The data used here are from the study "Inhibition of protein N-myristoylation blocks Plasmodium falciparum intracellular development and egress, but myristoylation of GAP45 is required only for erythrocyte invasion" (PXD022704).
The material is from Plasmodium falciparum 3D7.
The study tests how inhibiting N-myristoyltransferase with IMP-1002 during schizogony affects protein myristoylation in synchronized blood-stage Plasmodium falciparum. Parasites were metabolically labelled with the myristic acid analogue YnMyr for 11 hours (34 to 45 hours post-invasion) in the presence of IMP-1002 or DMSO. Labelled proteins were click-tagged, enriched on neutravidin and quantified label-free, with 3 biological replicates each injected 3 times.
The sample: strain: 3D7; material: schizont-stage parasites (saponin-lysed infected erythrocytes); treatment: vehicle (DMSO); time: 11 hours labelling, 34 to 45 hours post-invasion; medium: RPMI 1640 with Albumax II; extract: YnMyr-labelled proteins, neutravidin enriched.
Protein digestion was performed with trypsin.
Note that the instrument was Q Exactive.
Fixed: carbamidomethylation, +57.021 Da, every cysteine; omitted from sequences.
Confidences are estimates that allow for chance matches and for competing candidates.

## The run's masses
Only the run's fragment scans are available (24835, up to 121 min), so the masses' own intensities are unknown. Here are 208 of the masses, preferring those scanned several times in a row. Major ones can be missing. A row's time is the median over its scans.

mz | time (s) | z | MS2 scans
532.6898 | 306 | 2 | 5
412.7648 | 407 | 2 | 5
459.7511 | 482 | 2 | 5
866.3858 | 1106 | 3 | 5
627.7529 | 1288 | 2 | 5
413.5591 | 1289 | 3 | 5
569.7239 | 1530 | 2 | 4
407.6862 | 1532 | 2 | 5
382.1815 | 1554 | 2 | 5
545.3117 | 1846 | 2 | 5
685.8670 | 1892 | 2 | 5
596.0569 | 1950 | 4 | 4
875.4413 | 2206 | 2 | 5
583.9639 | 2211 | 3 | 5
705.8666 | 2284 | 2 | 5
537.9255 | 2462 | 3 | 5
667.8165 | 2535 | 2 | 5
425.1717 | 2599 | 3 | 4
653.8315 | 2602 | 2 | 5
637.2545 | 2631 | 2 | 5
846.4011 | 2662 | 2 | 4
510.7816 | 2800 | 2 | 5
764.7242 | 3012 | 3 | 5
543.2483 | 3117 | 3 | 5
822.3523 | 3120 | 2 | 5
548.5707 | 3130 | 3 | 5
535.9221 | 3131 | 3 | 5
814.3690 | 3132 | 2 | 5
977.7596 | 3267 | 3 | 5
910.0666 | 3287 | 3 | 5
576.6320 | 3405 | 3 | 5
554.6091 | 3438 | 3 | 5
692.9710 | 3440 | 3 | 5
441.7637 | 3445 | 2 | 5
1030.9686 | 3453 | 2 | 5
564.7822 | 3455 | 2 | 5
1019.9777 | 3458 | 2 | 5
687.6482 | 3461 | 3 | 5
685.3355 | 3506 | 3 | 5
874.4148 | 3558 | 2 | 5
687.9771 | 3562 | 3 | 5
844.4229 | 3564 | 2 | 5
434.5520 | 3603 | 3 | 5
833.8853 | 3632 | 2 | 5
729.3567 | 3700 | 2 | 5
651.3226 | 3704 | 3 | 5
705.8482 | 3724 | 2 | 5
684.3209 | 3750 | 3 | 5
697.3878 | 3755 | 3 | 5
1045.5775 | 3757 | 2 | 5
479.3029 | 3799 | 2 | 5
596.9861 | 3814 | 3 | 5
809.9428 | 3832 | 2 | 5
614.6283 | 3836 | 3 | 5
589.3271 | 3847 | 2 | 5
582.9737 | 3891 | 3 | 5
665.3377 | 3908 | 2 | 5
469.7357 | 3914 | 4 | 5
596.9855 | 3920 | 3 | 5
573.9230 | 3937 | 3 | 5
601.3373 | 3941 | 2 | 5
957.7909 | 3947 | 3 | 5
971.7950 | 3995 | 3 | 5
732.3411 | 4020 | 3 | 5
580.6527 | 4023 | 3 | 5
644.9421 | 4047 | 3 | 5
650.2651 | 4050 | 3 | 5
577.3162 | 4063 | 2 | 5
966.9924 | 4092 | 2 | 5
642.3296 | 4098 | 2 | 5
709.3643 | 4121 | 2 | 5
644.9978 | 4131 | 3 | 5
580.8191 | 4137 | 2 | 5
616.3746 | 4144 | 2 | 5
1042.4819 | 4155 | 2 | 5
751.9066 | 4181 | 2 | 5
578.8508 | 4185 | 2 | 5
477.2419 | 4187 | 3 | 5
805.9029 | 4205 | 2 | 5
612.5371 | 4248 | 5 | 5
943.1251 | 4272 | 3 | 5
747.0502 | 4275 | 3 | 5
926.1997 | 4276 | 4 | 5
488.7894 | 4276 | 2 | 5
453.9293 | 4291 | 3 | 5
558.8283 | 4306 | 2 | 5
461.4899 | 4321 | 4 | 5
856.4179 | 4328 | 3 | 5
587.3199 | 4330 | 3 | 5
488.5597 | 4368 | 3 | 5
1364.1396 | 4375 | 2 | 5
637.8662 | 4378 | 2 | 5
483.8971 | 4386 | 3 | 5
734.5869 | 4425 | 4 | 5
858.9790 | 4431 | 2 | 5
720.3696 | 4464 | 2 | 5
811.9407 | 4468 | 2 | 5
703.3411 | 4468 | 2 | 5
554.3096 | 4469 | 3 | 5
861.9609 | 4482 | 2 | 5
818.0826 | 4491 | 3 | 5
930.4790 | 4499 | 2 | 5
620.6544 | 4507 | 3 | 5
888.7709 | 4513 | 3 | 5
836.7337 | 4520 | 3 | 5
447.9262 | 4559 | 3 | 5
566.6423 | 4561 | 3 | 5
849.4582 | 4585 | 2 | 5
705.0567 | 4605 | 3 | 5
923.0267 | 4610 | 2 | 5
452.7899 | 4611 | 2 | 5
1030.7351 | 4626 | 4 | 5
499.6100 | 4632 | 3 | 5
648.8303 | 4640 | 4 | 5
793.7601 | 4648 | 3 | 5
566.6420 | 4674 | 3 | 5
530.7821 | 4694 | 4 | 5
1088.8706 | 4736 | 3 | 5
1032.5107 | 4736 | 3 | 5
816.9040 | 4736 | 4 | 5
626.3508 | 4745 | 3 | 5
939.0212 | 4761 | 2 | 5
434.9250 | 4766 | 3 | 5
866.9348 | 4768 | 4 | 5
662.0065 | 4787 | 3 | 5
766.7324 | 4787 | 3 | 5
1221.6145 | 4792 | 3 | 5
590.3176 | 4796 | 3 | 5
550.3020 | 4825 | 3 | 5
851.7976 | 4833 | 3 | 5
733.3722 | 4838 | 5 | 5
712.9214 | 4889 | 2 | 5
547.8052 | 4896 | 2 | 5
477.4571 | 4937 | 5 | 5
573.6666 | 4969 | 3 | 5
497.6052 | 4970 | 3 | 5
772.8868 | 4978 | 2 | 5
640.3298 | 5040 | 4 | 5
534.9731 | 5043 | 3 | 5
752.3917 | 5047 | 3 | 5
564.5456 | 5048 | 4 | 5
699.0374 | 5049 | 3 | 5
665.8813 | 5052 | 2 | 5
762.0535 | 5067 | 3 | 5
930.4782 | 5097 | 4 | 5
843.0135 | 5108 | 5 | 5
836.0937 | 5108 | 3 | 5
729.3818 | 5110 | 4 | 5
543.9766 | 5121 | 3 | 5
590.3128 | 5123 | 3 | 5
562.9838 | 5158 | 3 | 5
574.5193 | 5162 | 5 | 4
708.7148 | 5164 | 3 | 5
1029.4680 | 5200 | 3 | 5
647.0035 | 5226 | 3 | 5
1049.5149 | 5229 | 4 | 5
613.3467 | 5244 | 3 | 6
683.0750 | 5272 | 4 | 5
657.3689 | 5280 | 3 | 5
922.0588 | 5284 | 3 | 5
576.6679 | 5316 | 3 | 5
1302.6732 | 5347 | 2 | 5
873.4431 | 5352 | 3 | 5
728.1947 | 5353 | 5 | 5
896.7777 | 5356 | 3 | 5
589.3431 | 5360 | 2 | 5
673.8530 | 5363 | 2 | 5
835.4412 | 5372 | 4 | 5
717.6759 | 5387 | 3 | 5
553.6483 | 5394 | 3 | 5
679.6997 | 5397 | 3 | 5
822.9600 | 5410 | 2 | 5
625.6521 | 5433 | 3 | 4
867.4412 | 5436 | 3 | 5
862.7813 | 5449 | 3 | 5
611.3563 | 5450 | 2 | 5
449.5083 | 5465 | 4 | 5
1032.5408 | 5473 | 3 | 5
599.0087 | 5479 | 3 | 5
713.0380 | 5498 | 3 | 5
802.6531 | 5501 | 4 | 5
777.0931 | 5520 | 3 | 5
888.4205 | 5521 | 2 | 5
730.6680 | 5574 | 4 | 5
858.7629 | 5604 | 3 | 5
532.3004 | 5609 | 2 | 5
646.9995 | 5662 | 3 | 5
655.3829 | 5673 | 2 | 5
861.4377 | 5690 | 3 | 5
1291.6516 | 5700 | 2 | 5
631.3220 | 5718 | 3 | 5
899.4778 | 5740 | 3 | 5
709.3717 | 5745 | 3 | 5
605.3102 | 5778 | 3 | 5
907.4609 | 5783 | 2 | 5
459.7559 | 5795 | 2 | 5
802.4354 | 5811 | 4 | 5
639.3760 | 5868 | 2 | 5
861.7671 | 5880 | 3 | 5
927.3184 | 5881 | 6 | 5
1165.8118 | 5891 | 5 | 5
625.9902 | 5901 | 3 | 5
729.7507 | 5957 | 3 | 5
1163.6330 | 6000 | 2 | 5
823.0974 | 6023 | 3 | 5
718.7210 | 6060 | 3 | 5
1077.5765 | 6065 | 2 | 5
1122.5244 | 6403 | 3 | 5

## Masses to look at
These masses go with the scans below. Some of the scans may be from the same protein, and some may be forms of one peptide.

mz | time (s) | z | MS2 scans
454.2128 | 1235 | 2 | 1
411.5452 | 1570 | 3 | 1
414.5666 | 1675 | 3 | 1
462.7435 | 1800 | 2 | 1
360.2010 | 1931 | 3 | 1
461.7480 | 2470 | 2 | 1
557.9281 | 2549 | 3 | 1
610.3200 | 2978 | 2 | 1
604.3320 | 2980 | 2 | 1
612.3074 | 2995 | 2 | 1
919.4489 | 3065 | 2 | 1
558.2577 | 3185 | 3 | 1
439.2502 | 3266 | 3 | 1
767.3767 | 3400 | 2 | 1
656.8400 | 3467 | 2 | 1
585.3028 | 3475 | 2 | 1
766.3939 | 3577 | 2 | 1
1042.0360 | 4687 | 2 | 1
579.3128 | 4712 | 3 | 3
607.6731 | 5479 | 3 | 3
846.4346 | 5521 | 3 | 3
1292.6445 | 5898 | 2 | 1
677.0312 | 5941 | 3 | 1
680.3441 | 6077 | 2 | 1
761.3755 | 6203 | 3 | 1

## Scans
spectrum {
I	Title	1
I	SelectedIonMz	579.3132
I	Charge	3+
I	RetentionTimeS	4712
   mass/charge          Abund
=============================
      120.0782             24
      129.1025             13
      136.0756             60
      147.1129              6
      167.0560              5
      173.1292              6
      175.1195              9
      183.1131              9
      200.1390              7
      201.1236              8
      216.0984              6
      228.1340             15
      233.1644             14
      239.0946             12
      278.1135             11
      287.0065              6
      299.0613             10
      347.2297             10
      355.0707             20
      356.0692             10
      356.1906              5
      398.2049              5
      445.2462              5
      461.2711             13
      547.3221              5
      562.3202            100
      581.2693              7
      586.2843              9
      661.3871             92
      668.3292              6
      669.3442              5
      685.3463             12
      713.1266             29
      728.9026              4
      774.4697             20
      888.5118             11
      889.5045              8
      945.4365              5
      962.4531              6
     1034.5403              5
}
Annotation: y_1 (147.11) | y_3 (347.23) | y_4 (461.27) | y_5 (562.32) | y_6 (661.39) | y_7 (774.47) | y_8 (888.51) | b_2 (228.13) | b_3 (356.19) | b_5 (586.28) | b_6 (685.35) | b_8 (962.45) | y_1-H2O (129.10) | y_9-NH3 (1034.54) | b_6-NH3 (668.33) | b_8-NH3 (945.44) | a_2 (200.14) | internal VT-CO (173.13) | internal VT-H2O (183.11) | internal VT (201.12) | internal TN (216.10) | internal YN (278.11) | imm. Y (136.08)
Assignment: INQTEVYNLVTNSLK, 0.99

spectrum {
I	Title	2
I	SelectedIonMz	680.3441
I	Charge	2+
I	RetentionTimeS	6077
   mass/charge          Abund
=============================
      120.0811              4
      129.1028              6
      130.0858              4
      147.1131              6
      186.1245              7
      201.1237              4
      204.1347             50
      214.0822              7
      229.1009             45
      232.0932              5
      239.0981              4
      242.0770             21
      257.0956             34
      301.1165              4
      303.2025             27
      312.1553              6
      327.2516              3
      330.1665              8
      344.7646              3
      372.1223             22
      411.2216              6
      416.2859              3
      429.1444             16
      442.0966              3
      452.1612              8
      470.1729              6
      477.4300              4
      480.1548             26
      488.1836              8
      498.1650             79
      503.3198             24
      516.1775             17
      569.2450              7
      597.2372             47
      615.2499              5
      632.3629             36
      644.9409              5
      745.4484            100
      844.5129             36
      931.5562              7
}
Annotation: -
Assignment: not identified

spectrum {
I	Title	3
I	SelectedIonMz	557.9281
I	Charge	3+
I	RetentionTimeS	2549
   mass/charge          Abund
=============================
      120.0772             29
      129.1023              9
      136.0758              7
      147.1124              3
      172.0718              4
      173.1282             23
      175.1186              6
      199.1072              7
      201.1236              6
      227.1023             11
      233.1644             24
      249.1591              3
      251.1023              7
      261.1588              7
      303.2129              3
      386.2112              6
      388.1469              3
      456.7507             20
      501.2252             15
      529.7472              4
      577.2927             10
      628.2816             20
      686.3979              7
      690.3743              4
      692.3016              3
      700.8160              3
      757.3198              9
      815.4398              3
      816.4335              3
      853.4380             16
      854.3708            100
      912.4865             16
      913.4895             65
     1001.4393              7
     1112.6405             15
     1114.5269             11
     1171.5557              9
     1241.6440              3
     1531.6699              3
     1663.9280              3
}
Annotation: y_1 (175.12) | y_6 (628.28) | y_7 (757.32) | y_8 (854.37) | y_9 (1001.44) | y_10 (1114.53) | y_11 (1171.56) | b_2 (172.07) | b_4 (388.15) | b_5 (501.23)
Assignment: NGDTIGIFPEGGSHDR, 0.99

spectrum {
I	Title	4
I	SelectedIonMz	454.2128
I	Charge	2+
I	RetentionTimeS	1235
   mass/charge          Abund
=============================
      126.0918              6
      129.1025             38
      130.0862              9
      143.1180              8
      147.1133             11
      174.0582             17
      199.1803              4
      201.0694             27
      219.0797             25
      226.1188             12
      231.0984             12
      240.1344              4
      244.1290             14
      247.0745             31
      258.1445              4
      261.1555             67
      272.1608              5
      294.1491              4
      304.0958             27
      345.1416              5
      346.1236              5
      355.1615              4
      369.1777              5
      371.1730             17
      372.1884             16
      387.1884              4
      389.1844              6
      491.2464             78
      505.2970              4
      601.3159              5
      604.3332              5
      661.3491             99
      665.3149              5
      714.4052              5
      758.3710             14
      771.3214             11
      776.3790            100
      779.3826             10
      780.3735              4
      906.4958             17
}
Annotation: y_1 (147.11) | y_2 (261.16) | y_4 (491.25) | y_5 (604.33) | y_6 (661.35) | y_7 (776.38) | b_2 (247.07) | b_3 (304.10) | y_1-H2O (129.10) | y_1-NH3 (130.09) | y_2-NH3 (244.13) | y_3-H2O (372.19) | y_7-H2O (758.37) | a_2 (219.08) | internal TE (231.10) | internal GIT (272.16) | internal TEN (345.14) | internal DGIT (387.19)
Assignment: MDGITENK, 0.99

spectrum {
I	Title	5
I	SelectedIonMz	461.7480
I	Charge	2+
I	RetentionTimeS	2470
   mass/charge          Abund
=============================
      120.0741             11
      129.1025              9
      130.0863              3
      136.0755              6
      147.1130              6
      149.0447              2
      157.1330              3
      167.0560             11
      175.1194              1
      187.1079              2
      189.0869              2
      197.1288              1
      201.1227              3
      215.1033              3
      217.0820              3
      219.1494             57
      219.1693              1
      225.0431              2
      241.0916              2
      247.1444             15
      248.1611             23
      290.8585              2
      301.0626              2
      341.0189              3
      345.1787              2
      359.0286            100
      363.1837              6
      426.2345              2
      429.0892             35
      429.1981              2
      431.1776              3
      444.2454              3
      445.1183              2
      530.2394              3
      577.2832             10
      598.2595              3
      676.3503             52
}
Annotation: y_1 (147.11) | y_2 (248.16) | y_3 (363.18) | y_5 (577.28) | y_6 (676.35) | b_2 (247.14) | y_1-H2O (129.10) | y_1-NH3 (130.09) | y_3-H2O (345.18) | y_4-H2O (444.25) | a_2 (219.15) | internal VD-CO (187.11) | internal DT-CO (189.09) | internal VD (215.10) | internal DT (217.08) | internal VDVD (429.20) | internal DVDT (431.18)
Assignment: FVVDVDTK, 0.90

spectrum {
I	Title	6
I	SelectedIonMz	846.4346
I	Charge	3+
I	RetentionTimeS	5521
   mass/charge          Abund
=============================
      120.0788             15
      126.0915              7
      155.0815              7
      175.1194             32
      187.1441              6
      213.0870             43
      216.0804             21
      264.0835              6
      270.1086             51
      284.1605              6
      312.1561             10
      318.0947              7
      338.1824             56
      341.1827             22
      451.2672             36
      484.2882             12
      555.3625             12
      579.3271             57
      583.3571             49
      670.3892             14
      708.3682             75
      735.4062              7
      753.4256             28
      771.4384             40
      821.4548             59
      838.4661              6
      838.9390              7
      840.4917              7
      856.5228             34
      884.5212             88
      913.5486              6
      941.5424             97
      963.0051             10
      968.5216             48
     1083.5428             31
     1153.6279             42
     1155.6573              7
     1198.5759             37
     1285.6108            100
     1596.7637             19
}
Annotation: y_1 (175.12) | y_2 (338.18) | y_3 (451.27) | y_4 (579.33) | y_5 (708.37) | y_6 (821.45) | y_7 (968.52) | y_8 (1083.54) | y_9 (1198.58) | y_10 (1285.61) | y_13 (1596.76) | b_4 (484.29) | b_5 (583.36) | b_6 (670.39) | b_7 (771.44) | b_8 (884.52) | b_9 (941.54) | b_11 (1153.63) | b_2-NH3(2+) (120.08) | b_7-H2O (753.43) | a_5 (555.36) | a_8 (856.52) | a_9 (913.55) | internal GP (155.08) | internal PD (213.09) | internal GPD (270.11) | internal PDV (312.16) | internal SDD (318.09)
Assignment: VRDLVSTLGPDVSDDFLEQLYR, 0.99

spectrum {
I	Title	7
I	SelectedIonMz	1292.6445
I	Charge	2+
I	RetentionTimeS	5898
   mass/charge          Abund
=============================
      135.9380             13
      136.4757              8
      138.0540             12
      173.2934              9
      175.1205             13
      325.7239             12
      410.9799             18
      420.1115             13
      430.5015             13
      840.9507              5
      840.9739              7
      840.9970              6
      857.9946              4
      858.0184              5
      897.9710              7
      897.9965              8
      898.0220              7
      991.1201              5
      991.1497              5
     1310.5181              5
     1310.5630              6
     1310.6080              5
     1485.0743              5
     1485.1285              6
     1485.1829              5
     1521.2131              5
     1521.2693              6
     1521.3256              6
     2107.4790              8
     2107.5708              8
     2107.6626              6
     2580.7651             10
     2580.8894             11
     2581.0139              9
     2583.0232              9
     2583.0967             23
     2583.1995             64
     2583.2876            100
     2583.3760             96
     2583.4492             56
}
Annotation: -
Assignment: unidentified

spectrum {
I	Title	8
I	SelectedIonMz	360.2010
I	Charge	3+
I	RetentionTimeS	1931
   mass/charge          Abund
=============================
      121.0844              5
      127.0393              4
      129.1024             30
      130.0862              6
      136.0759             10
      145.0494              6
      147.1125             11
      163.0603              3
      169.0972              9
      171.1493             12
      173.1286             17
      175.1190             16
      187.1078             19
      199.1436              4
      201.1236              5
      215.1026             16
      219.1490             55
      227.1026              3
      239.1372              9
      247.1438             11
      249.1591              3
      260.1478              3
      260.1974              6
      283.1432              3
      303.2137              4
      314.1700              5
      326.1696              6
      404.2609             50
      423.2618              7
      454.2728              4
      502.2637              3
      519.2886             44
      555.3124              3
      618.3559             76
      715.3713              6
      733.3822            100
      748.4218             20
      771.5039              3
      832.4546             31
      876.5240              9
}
Relative to scan 5, this peptide measures about 156.10 Da heavier. Recurring here: that scan's b_2. Shifted by that mass: that scan's y_1 to 303.21 (y_2 here), y_2 to 404.26 (y_3 here), y_3 to 519.29 (y_4 here), y_5 to 733.38 (y_6 here), y_6 to 832.45 (y_7 here).
Annotation: y_1 (175.12) | y_2 (303.21) | y_3 (404.26) | y_4 (519.29) | y_4(2+) (260.15) | y_5 (618.36) | y_6 (733.38) | y_7 (832.45) | b_2 (247.14) | y_4-NH3 (502.26) | y_6-H2O (715.37) | a_2 (219.15) | internal VV-CO (171.15) | internal VD-CO (187.11) | internal VV (199.14) | internal VD (215.10) | internal VVD (314.17)
Assignment: FVVDVDTKR, 0.99

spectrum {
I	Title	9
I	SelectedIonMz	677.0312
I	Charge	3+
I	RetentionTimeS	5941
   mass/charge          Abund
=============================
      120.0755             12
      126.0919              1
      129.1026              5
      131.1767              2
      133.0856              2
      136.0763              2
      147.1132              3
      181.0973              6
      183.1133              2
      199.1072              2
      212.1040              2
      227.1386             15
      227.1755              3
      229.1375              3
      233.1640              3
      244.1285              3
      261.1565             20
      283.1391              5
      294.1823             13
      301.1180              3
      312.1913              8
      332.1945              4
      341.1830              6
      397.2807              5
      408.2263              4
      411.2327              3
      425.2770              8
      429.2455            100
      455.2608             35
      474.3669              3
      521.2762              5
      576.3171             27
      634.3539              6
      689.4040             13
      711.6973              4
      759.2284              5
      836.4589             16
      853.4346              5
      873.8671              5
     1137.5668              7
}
Annotation: y_1 (147.11) | y_2 (261.16) | y_3 (332.19) | y_4 (429.25) | y_5 (576.32) | y_6 (689.40) | y_7 (836.46) | b_2 (227.14) | b_3 (341.18) | y_1-H2O (129.10) | y_2-NH3 (244.13) | b_5-H2O (521.28) | b_6-H2O (634.35) | internal PT-H2O (181.10) | internal PT (199.11) | internal NP (212.10) | internal LI (227.18) | internal PAN (283.14) | internal PTL-H2O (294.18) | internal PTL (312.19) | internal FLF (408.23) | internal PTLI (425.28)
Assignment: (+42.01)-ALNPTLIQGNEFLFPANK, 0.99

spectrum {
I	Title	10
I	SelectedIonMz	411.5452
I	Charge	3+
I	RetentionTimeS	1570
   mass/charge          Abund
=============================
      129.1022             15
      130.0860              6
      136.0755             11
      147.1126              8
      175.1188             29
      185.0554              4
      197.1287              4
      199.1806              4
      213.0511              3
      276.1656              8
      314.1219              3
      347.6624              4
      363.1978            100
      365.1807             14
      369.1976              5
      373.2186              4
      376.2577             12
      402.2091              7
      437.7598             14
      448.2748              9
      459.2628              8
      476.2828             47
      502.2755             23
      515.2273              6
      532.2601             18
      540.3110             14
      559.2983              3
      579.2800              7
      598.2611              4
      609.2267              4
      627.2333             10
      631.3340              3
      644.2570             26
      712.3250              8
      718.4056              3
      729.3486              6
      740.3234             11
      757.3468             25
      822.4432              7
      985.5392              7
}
Annotation: y_1 (175.12) | y_2 (276.17) | y_3 (363.20) | y_4 (476.28) | y_6 (718.41) | y_7(2+) (437.76) | y_8(2+) (502.28) | y_9(2+) (559.30) | b_4 (515.23) | b_5 (644.26) | b_6 (757.35) | y_4-NH3 (459.26) | y_8-H2O (985.54) | b_2-NH3 (213.05) | b_5-NH3 (627.23) | b_5-NH3(2+) (314.12) | b_6-NH3 (740.32) | a_6 (729.35)
Assignment: DNERELISTR, 0.99

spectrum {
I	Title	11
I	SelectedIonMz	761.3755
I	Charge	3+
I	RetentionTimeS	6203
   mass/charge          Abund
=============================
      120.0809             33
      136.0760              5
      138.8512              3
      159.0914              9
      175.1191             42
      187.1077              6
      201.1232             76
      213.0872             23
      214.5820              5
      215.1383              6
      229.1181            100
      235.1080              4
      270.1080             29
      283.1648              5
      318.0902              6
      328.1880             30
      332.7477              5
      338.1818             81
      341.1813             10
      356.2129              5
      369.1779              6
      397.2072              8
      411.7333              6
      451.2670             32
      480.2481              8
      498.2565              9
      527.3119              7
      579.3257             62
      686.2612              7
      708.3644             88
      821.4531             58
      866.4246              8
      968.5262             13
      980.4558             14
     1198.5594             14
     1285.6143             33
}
Compared with scan 6, the neutral mass is about 255.18 Da lighter. The peaks in common include that scan's y_2, y_3, y_4, y_5, y_6, y_7, y_9 and y_10. Moved by the same mass: scan 6's b_4 to 229.12 (b_2 here), b_5 to 328.19 (b_3 here).
Annotation: y_1 (175.12) | y_2 (338.18) | y_3 (451.27) | y_4 (579.33) | y_5 (708.36) | y_6 (821.45) | y_7 (968.53) | y_9 (1198.56) | y_10 (1285.61) | b_2 (229.12) | b_3 (328.19) | b_4-H2O (397.21) | b_5-H2O (498.26) | a_2 (201.12) | internal VS (187.11) | internal PD (213.09) | internal TL (215.14) | internal GPD (270.11) | internal GPDV (369.18) | imm. F (120.08) | imm. Y (136.08)
Assignment: DLVSTLGPDVSDDFLEQLYR, 0.99

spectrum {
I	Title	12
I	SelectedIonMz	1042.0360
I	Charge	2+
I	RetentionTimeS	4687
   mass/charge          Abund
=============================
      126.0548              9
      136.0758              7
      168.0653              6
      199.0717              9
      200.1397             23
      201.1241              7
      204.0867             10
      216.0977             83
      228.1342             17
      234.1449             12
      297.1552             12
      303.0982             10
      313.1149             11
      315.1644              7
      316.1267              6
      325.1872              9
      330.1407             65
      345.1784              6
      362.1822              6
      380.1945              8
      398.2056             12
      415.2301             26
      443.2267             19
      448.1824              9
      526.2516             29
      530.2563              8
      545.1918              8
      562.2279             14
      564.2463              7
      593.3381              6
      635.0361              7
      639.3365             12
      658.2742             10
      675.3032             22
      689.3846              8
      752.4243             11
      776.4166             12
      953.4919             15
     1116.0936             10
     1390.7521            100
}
Annotation: y_2 (234.14) | y_4 (526.25) | y_5 (639.34) | y_6 (752.42) | y_8 (953.49) | y_12 (1390.75) | b_2 (216.10) | b_3 (330.14) | b_4 (443.23) | b_5 (530.26) | y_3-H2O (345.18) | b_2-NH3 (199.07) | b_3-NH3 (313.11) | b_6-H2O (675.30) | a_4 (415.23) | internal NI-CO (200.14) | internal IS (201.12) | internal NI (228.13) | internal NIS-H2O (297.16) | internal NIS (315.16) | internal PIN (325.19) | imm. Y (136.08)
Assignment: SQNISYPININSIIYESK, 0.99

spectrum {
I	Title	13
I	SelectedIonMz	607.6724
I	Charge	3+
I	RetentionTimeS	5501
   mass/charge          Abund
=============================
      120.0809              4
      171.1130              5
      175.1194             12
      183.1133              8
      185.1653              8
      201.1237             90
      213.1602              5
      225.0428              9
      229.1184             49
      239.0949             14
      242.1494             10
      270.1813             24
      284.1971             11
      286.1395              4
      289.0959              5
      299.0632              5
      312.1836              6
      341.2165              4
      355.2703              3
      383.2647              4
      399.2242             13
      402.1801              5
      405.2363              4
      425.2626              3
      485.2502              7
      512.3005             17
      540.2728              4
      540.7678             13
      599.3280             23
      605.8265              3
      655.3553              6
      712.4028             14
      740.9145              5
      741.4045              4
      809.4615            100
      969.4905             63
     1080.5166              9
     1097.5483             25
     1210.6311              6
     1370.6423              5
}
Annotation: y_1 (175.12) | y_2 (312.18) | y_3 (425.26) | y_5 (599.33) | y_6 (712.40) | y_7 (809.46) | y_7(2+) (405.24) | y_8 (969.49) | y_8(2+) (485.25) | y_9 (1097.55) | y_10 (1210.63) | y_10(2+) (605.83) | y_11(2+) (655.36) | b_2 (229.12) | b_4 (399.22) | b_5 (512.30) | y_9-NH3 (1080.52) | y_9-H2O(2+) (540.27) | y_9-NH3(2+) (540.77) | a_2 (201.12) | internal LG (171.11) | internal LV-CO (185.17) | internal LV (213.16) | internal LQ (242.15) | internal GLV (270.18) | internal LLG (284.20) | internal QC (289.10) | internal VLQ (341.22) | internal LGLV (383.26) | internal LQC (402.18)
Assignment: DLLGLVLQCPLSSIHR, 0.99

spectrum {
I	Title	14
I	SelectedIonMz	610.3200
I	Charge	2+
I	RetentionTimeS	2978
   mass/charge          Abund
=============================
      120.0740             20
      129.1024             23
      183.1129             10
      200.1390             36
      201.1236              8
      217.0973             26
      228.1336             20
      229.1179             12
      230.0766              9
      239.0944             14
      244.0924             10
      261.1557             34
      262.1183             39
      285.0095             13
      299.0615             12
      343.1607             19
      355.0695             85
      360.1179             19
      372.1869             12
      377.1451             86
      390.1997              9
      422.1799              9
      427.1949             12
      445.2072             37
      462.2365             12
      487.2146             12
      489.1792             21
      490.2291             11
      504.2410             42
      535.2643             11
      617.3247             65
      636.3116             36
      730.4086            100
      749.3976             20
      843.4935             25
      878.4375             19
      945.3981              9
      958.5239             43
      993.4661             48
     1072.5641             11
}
Annotation: y_2 (261.16) | y_3 (390.20) | y_4 (504.24) | y_5 (617.32) | y_6 (730.41) | y_7 (843.49) | y_8 (958.52) | y_9 (1072.56) | b_2 (262.12) | b_3 (377.15) | b_4 (490.23) | y_1-H2O (129.10) | y_3-H2O (372.19) | y_4-NH3 (487.21) | b_3-NH3 (360.12) | a_4 (462.24) | internal DI-CO (201.12) | internal DI (229.12) | internal ND (230.08) | internal NE (244.09)
Assignment: FNDILLNENK, 0.99
Probably co-isolated: NLDELTLCSR, 2+, precursor 610.80. Ions: b_2 (228.13) | b_3 (343.16) | y_3 (422.18) | y_4 (535.26) | y_5 (636.31) | y_6 (749.40) | y_7 (878.44) | y_8 (993.47)

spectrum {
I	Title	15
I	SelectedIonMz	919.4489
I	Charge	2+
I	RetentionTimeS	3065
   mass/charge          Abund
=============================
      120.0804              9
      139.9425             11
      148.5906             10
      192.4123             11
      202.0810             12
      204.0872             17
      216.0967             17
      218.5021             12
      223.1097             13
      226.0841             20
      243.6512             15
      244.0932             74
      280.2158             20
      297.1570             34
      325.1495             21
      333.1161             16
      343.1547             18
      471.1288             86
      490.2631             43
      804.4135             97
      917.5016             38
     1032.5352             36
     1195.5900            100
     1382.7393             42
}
Annotation: y_4 (490.26) | y_7 (804.41) | y_8 (917.50) | y_9 (1032.54) | y_10 (1195.59) | b_2 (244.09) | b_3 (343.15) | b_2-H2O (226.08) | b_3-H2O (325.15) | a_2 (216.10) | internal NS (202.08)
Assignment: ENVNSVYDISNINTQK, 0.90

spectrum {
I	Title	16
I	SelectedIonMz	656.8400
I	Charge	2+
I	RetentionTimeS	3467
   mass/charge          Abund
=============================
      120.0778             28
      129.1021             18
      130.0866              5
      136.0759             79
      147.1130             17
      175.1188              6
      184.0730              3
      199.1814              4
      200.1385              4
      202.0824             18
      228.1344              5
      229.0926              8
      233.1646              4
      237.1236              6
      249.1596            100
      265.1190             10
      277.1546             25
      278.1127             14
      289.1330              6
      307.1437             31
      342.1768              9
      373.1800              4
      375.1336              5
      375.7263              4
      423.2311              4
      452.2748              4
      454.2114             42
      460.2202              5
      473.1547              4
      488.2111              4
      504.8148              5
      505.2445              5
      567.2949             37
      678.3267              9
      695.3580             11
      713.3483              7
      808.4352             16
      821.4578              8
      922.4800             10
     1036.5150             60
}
Annotation: y_1 (147.11) | y_2 (307.14) | y_3 (454.21) | y_4 (567.29) | y_5 (695.36) | y_6 (808.44) | y_7 (922.48) | y_8 (1036.52) | b_2 (277.15) | b_4 (505.24) | y_1-H2O (129.10) | y_1-NH3 (130.09) | y_2-H2O (289.13) | y_5-NH3 (678.33) | b_4-NH3 (488.21) | a_2 (249.16) | internal NL-CO (200.14) | internal NL (228.13) | internal NN (229.09) | internal YN (278.11) | internal NNL (342.18) | imm. Y (136.08)
Assignment: IYNNLQLFCK, 0.99

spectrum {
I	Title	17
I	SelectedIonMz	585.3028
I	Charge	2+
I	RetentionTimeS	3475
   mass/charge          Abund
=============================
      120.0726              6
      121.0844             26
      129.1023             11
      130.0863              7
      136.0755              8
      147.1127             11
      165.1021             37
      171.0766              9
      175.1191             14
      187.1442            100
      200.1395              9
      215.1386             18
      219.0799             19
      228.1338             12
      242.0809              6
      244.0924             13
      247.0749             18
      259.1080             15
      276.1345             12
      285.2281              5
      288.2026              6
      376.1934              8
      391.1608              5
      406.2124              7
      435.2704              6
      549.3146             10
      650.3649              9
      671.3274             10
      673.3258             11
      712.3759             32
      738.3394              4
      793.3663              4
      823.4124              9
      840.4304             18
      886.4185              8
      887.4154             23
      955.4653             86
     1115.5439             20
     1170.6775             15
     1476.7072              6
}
Annotation: y_1 (175.12) | y_2 (288.20) | y_3 (435.27) | y_4 (549.31) | y_5 (712.38) | y_6 (840.43) | y_7 (955.47) | b_2 (215.14) | y_6-NH3 (823.41) | a_2 (187.14) | internal DQ (244.09) | imm. Y (136.08)
Assignment: TLDQYNFLR, 0.99

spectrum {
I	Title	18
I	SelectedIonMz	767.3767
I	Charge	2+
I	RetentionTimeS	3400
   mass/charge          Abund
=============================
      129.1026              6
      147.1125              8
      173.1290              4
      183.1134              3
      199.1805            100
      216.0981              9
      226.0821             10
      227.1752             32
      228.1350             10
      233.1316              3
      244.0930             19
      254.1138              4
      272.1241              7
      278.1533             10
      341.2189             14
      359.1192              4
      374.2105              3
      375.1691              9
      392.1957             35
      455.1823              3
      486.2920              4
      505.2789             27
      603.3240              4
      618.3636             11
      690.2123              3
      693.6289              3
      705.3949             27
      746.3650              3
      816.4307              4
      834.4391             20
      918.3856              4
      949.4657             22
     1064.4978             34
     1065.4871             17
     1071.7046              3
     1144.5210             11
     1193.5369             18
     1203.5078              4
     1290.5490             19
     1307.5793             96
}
Annotation: y_1 (147.11) | y_2 (278.15) | y_3 (392.20) | y_4 (505.28) | y_5 (618.36) | y_6 (705.39) | y_7 (834.44) | y_8 (949.47) | y_9 (1064.50) | y_10 (1193.54) | y_11 (1307.58) | b_2 (227.18) | b_3 (341.22) | y_1-H2O (129.10) | y_3-NH3 (375.17) | y_7-H2O (816.43) | y_11-NH3 (1290.55) | a_2 (199.18) | internal NE-CO (216.10) | internal NE-H2O (226.08) | internal IN (228.14) | internal NE (244.09) | internal NED (359.12)
Assignment: IINEDDESLLNMK, 0.99

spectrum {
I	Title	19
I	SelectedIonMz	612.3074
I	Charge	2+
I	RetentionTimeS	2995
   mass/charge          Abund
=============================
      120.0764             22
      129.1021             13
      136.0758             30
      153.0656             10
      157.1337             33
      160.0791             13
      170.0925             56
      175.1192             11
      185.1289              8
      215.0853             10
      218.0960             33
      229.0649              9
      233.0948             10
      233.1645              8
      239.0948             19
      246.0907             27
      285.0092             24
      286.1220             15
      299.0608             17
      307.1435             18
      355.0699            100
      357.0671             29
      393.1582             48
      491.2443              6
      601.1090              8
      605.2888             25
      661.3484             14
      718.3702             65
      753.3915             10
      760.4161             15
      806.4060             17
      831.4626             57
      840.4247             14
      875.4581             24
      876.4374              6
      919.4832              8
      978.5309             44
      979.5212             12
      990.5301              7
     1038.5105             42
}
Annotation: y_4 (491.24) | y_5 (605.29) | y_6 (718.37) | y_7 (831.46) | y_8 (978.53) | b_2 (246.09) | b_3 (393.16) | y_1-H2O (129.10) | b_2-NH3 (229.06) | a_2 (218.10)
Assignment: NMFILNNTEK, 0.99

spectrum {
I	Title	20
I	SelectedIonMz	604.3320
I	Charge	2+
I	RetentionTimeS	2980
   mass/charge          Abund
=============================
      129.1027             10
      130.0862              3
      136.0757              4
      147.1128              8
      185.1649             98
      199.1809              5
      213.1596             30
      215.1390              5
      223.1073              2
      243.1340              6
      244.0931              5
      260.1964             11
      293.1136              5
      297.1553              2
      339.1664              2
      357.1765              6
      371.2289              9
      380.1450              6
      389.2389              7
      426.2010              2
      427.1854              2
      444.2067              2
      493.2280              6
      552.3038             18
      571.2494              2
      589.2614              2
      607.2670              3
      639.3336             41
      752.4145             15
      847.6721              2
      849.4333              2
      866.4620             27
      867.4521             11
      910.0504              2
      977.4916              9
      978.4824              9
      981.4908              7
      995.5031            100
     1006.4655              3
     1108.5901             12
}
Annotation: y_1 (147.11) | y_2 (260.20) | y_3 (389.24) | y_4 (552.30) | y_5 (639.33) | y_6 (752.41) | y_7 (866.46) | y_8 (995.50) | y_9 (1108.59) | b_2 (213.16) | y_1-H2O (129.10) | y_1-NH3 (130.09) | y_3-H2O (371.23) | y_7-NH3 (849.43) | y_8-H2O (977.49) | y_8-NH3 (978.48) | a_2 (185.16) | internal IE-CO (215.14) | internal IE (243.13) | internal EN (244.09) | internal YE (293.11) | internal IEN-H2O (339.17) | internal IEN (357.18) | internal SYE (380.15) | internal ENLS (444.21) | internal LSYE (493.23) | imm. Y (136.08)
Assignment: VIENLSYELK, 0.99

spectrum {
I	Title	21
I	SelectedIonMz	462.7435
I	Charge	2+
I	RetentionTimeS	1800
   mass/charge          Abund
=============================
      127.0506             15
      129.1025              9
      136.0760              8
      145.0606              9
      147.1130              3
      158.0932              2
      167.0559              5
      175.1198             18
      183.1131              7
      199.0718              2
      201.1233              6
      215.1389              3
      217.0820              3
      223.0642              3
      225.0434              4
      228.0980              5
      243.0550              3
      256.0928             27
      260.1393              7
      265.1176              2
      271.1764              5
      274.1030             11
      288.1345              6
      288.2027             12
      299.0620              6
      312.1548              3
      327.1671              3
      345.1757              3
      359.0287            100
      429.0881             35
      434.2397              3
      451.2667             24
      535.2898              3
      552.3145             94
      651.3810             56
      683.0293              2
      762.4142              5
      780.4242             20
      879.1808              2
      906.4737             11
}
Annotation: y_1 (175.12) | y_2 (288.20) | y_3 (451.27) | y_4 (552.31) | y_5 (651.38) | y_6 (780.42) | b_2 (145.06) | b_3 (274.10) | y_1-NH3 (158.09) | y_2-NH3 (271.18) | y_4-NH3 (535.29) | y_6-H2O (762.41) | b_2-H2O (127.05) | b_3-H2O (256.09) | internal VT-H2O (183.11) | internal SE-H2O (199.07) | internal VT (201.12) | internal SE (217.08) | internal TY (265.12) | imm. Y (136.08)
Assignment: GSEVTYLR, 0.99

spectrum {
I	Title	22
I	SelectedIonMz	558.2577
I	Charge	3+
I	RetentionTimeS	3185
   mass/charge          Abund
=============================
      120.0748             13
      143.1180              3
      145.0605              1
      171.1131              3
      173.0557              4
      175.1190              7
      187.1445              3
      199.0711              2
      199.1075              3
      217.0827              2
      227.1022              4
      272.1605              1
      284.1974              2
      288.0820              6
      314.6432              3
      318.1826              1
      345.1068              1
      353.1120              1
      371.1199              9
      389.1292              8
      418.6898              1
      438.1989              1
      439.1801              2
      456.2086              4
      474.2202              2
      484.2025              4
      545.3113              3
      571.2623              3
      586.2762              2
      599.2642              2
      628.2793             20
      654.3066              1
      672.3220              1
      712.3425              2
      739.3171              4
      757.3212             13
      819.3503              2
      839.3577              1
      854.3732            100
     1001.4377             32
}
Relative to scan 3, this peptide measures about 0.99 Da heavier. Shared peaks include scan 3's y_1, y_6, y_7, y_8 and y_9. Shifted by that mass: scan 3's b_2 to 173.06, b_4 to 389.13.
Annotation: y_1 (175.12) | y_5 (571.26) | y_6 (628.28) | y_6(2+) (314.64) | y_7 (757.32) | y_8 (854.37) | y_9 (1001.44) | y_11(2+) (586.28) | b_2 (173.06) | b_3 (288.08) | b_4 (389.13) | b_7 (672.32) | y_7-H2O (739.32) | y_8-H2O(2+) (418.69) | b_4-H2O (371.12) | b_5-H2O (484.20) | b_7-H2O (654.31) | a_2 (145.06) | internal IG-CO (143.12) | internal IG (171.11) | internal DT-H2O (199.07) | internal PE-CO (199.11) | internal DT (217.08) | internal PE (227.10) | internal TIG (272.16) | internal IGI (284.20) | internal GIF (318.18)
Assignment: N(+0.98)GDTIGIFPEGGSHDR, 0.98

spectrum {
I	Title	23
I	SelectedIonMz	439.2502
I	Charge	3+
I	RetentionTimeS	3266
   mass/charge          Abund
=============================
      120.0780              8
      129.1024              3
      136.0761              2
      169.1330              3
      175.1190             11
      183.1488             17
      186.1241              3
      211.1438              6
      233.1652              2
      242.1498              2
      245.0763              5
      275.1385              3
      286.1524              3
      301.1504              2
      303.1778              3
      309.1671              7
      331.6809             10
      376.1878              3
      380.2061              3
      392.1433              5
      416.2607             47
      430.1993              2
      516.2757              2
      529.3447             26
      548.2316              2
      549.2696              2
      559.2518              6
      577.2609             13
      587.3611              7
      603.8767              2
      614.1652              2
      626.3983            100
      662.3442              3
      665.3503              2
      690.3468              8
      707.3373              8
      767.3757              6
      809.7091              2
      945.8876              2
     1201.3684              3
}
Annotation: y_1 (175.12) | y_2 (303.18) | y_3 (416.26) | y_4 (529.34) | y_5 (626.40) | b_2 (186.12) | b_3 (301.15) | b_5 (577.26) | b_6 (690.35) | y_2-NH3 (286.15) | b_5-H2O (559.25) | a_5 (549.27) | internal LP-CO (183.15) | internal LP (211.14) | internal LQ (242.15) | internal DE (245.08) | internal DEF (392.14)
Assignment: GKDEFLPILQR, 0.99

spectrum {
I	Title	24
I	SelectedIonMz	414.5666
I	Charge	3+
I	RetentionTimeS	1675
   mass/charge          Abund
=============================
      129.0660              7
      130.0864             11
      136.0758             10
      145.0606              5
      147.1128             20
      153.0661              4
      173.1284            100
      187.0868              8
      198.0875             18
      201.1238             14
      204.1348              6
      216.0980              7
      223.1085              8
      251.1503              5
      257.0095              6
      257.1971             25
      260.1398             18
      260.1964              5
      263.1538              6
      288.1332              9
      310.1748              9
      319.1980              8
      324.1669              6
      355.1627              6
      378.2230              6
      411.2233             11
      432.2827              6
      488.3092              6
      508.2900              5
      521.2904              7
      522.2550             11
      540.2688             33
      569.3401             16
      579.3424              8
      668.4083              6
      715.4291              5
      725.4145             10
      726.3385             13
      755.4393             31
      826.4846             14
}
Annotation: y_1 (147.11) | y_3 (319.20) | y_4 (432.28) | y_5 (569.34) | y_6 (668.41) | y_7 (755.44) | y_7(2+) (378.22) | y_8 (826.48) | y_11(2+) (521.29) | b_2 (201.12) | y_1-NH3 (130.09) | a_2 (173.13) | internal GS (145.06) | internal GSA-H2O (198.09) | internal GSA (216.10) | internal HI (251.15) | internal SVH (324.17)
Assignment: SLGSAASVHIATK, 0.99

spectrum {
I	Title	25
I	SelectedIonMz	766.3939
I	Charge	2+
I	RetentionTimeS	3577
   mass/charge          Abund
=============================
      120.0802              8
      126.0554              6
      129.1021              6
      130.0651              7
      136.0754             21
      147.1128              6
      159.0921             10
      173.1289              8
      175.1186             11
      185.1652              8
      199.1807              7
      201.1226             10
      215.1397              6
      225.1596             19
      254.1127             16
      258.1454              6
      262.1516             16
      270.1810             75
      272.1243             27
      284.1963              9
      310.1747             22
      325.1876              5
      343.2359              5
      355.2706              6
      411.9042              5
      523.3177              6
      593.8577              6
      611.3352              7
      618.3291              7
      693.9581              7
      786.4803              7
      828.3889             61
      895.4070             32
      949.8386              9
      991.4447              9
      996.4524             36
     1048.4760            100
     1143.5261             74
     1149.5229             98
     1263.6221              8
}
Annotation: y_1 (147.11) | y_2 (310.17) | y_5 (611.34) | y_7 (828.39) | y_8 (991.44) | y_9 (1048.48) | y_10 (1149.52) | b_3 (270.18) | b_6-H2O (523.32) | a_2 (129.10) | internal LT (215.14) | internal GLL (284.20) | imm. Y (136.08)
Assignment: VGLLTGYGCSTLYK, 0.99

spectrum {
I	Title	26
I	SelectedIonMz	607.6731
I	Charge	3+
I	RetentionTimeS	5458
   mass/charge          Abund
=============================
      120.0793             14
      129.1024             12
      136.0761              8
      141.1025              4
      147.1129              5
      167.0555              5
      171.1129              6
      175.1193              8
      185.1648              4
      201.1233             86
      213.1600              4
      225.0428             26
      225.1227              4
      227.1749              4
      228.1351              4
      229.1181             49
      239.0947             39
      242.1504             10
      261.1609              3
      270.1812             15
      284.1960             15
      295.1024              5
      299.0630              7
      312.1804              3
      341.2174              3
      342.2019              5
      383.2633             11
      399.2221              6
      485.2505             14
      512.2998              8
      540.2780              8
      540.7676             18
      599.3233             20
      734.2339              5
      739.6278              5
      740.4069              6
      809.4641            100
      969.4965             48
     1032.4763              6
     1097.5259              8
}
The same precursor as scan 13. Shared peaks include that scan's b_4, b_5, y_1, y_2, y_5, y_7, y_8 and y_8(2+).
Annotation: y_1 (175.12) | y_2 (312.18) | y_5 (599.32) | y_7 (809.46) | y_8 (969.50) | y_8(2+) (485.25) | y_13(2+) (740.41) | b_2 (229.12) | b_3 (342.20) | b_4 (399.22) | b_5 (512.30) | y_9-H2O(2+) (540.28) | y_9-NH3(2+) (540.77) | a_2 (201.12) | internal LG (171.11) | internal LV-CO (185.16) | internal LV (213.16) | internal LL (227.17) | internal LQ (242.15) | internal GLV (270.18) | internal LLG (284.20) | internal VLQ (341.22) | internal LGLV (383.26)
Assignment: DLLGLVLQCPLSSIHR, 0.99

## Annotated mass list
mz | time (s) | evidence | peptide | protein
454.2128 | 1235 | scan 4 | MDGITENK | Nucleoside transporter 2 (Q8IB78)
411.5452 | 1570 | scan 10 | DNERELISTR | Glycerol-3-phosphate 1-O-acyltransferase (Q8I5S7)
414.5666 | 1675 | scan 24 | SLGSAASVHIATK | Alpha/beta hydrolase, putative (Q8I1Z1)
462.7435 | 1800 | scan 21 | GSEVTYLR | Arabinogalactan protein (A0A5K1K9A4)
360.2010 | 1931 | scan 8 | FVVDVDTKR | Glycerol-3-phosphate 1-O-acyltransferase (Q8I5S7)
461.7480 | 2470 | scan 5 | FVVDVDTK | Glycerol-3-phosphate 1-O-acyltransferase (Q8I5S7)
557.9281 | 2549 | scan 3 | NGDTIGIFPEGGSHDR | Glycerol-3-phosphate 1-O-acyltransferase (Q8I5S7)
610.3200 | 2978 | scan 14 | FNDILLNENK | Nucleoside transporter 2 (Q8IB78)
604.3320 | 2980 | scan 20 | VIENLSYELK | Glycerol-3-phosphate 1-O-acyltransferase (Q8I5S7)
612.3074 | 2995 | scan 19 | NMFILNNTEK | Alpha/beta hydrolase, putative (Q8I1Z1)
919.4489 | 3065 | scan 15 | ENVNSVYDISNINTQK | Alpha/beta hydrolase, putative (Q8I1Z1)
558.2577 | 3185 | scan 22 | N(+0.98)GDTIGIFPEGGSHDR | Glycerol-3-phosphate 1-O-acyltransferase (Q8I5S7)
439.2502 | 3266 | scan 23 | GKDEFLPILQR | Glycerol-3-phosphate 1-O-acyltransferase (Q8I5S7)
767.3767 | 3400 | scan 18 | IINEDDESLLNMK | Nucleoside transporter 2 (Q8IB78)
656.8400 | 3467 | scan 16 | IYNNLQLFCK | Glycerol-3-phosphate 1-O-acyltransferase (Q8I5S7)
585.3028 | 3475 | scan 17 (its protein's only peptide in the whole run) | TLDQYNFLR | Stearoyl-CoA desaturase (Q8I0W9) (rests on one peptide)
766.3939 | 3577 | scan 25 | VGLLTGYGCSTLYK | Nucleoside transporter 2 (Q8IB78)
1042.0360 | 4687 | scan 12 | SQNISYPININSIIYESK | Nucleoside transporter 2 (Q8IB78)
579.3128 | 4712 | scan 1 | INQTEVYNLVTNSLK | Glycerol-3-phosphate 1-O-acyltransferase (Q8I5S7)
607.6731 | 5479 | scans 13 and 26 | DLLGLVLQCPLSSIHR | Alpha/beta hydrolase, putative (Q8I1Z1)
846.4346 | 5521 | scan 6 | VRDLVSTLGPDVSDDFLEQLYR | Glycerol-3-phosphate 1-O-acyltransferase (Q8I5S7)
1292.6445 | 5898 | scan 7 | unassigned | -
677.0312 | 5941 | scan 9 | (+42.01)-ALNPTLIQGNEFLFPANK | Arabinogalactan protein (A0A5K1K9A4)
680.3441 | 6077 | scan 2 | unassigned | -
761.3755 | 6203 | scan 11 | DLVSTLGPDVSDDFLEQLYR | Glycerol-3-phosphate 1-O-acyltransferase (Q8I5S7)

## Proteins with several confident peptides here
- Scans 1, 3, 5, 6, 8, 10, 11, 16, 20, 22 and 23: 10 peptides of Glycerol-3-phosphate 1-O-acyltransferase (PF3D7_1212500, Q8I5S7). These scans cover residues 170-200, 316-325, 335-344, 509-518, 525-546, 551-559 and 563-573 of its 583 residues.
- Scans 4, 12, 14, 18 and 25: 5 peptides of Nucleoside transporter 2 (PF3D7_0824400, Q8IB78). These scans cover residues 12-32, 292-309, 360-369 and 566-579 of its 585 residues.
- Scans 9 and 21: 2 peptides of Arabinogalactan protein (PF3D7_1368900, A0A5K1K9A4). These scans cover residues 2-27 of its 450 residues.
- Scans 13, 15, 19, 24 and 26: 4 peptides of Alpha/beta hydrolase, putative (PF3D7_0403800, Q8I1Z1). These scans cover residues 124-136, 138-153, 245-260 and 263-272 of its 734 residues.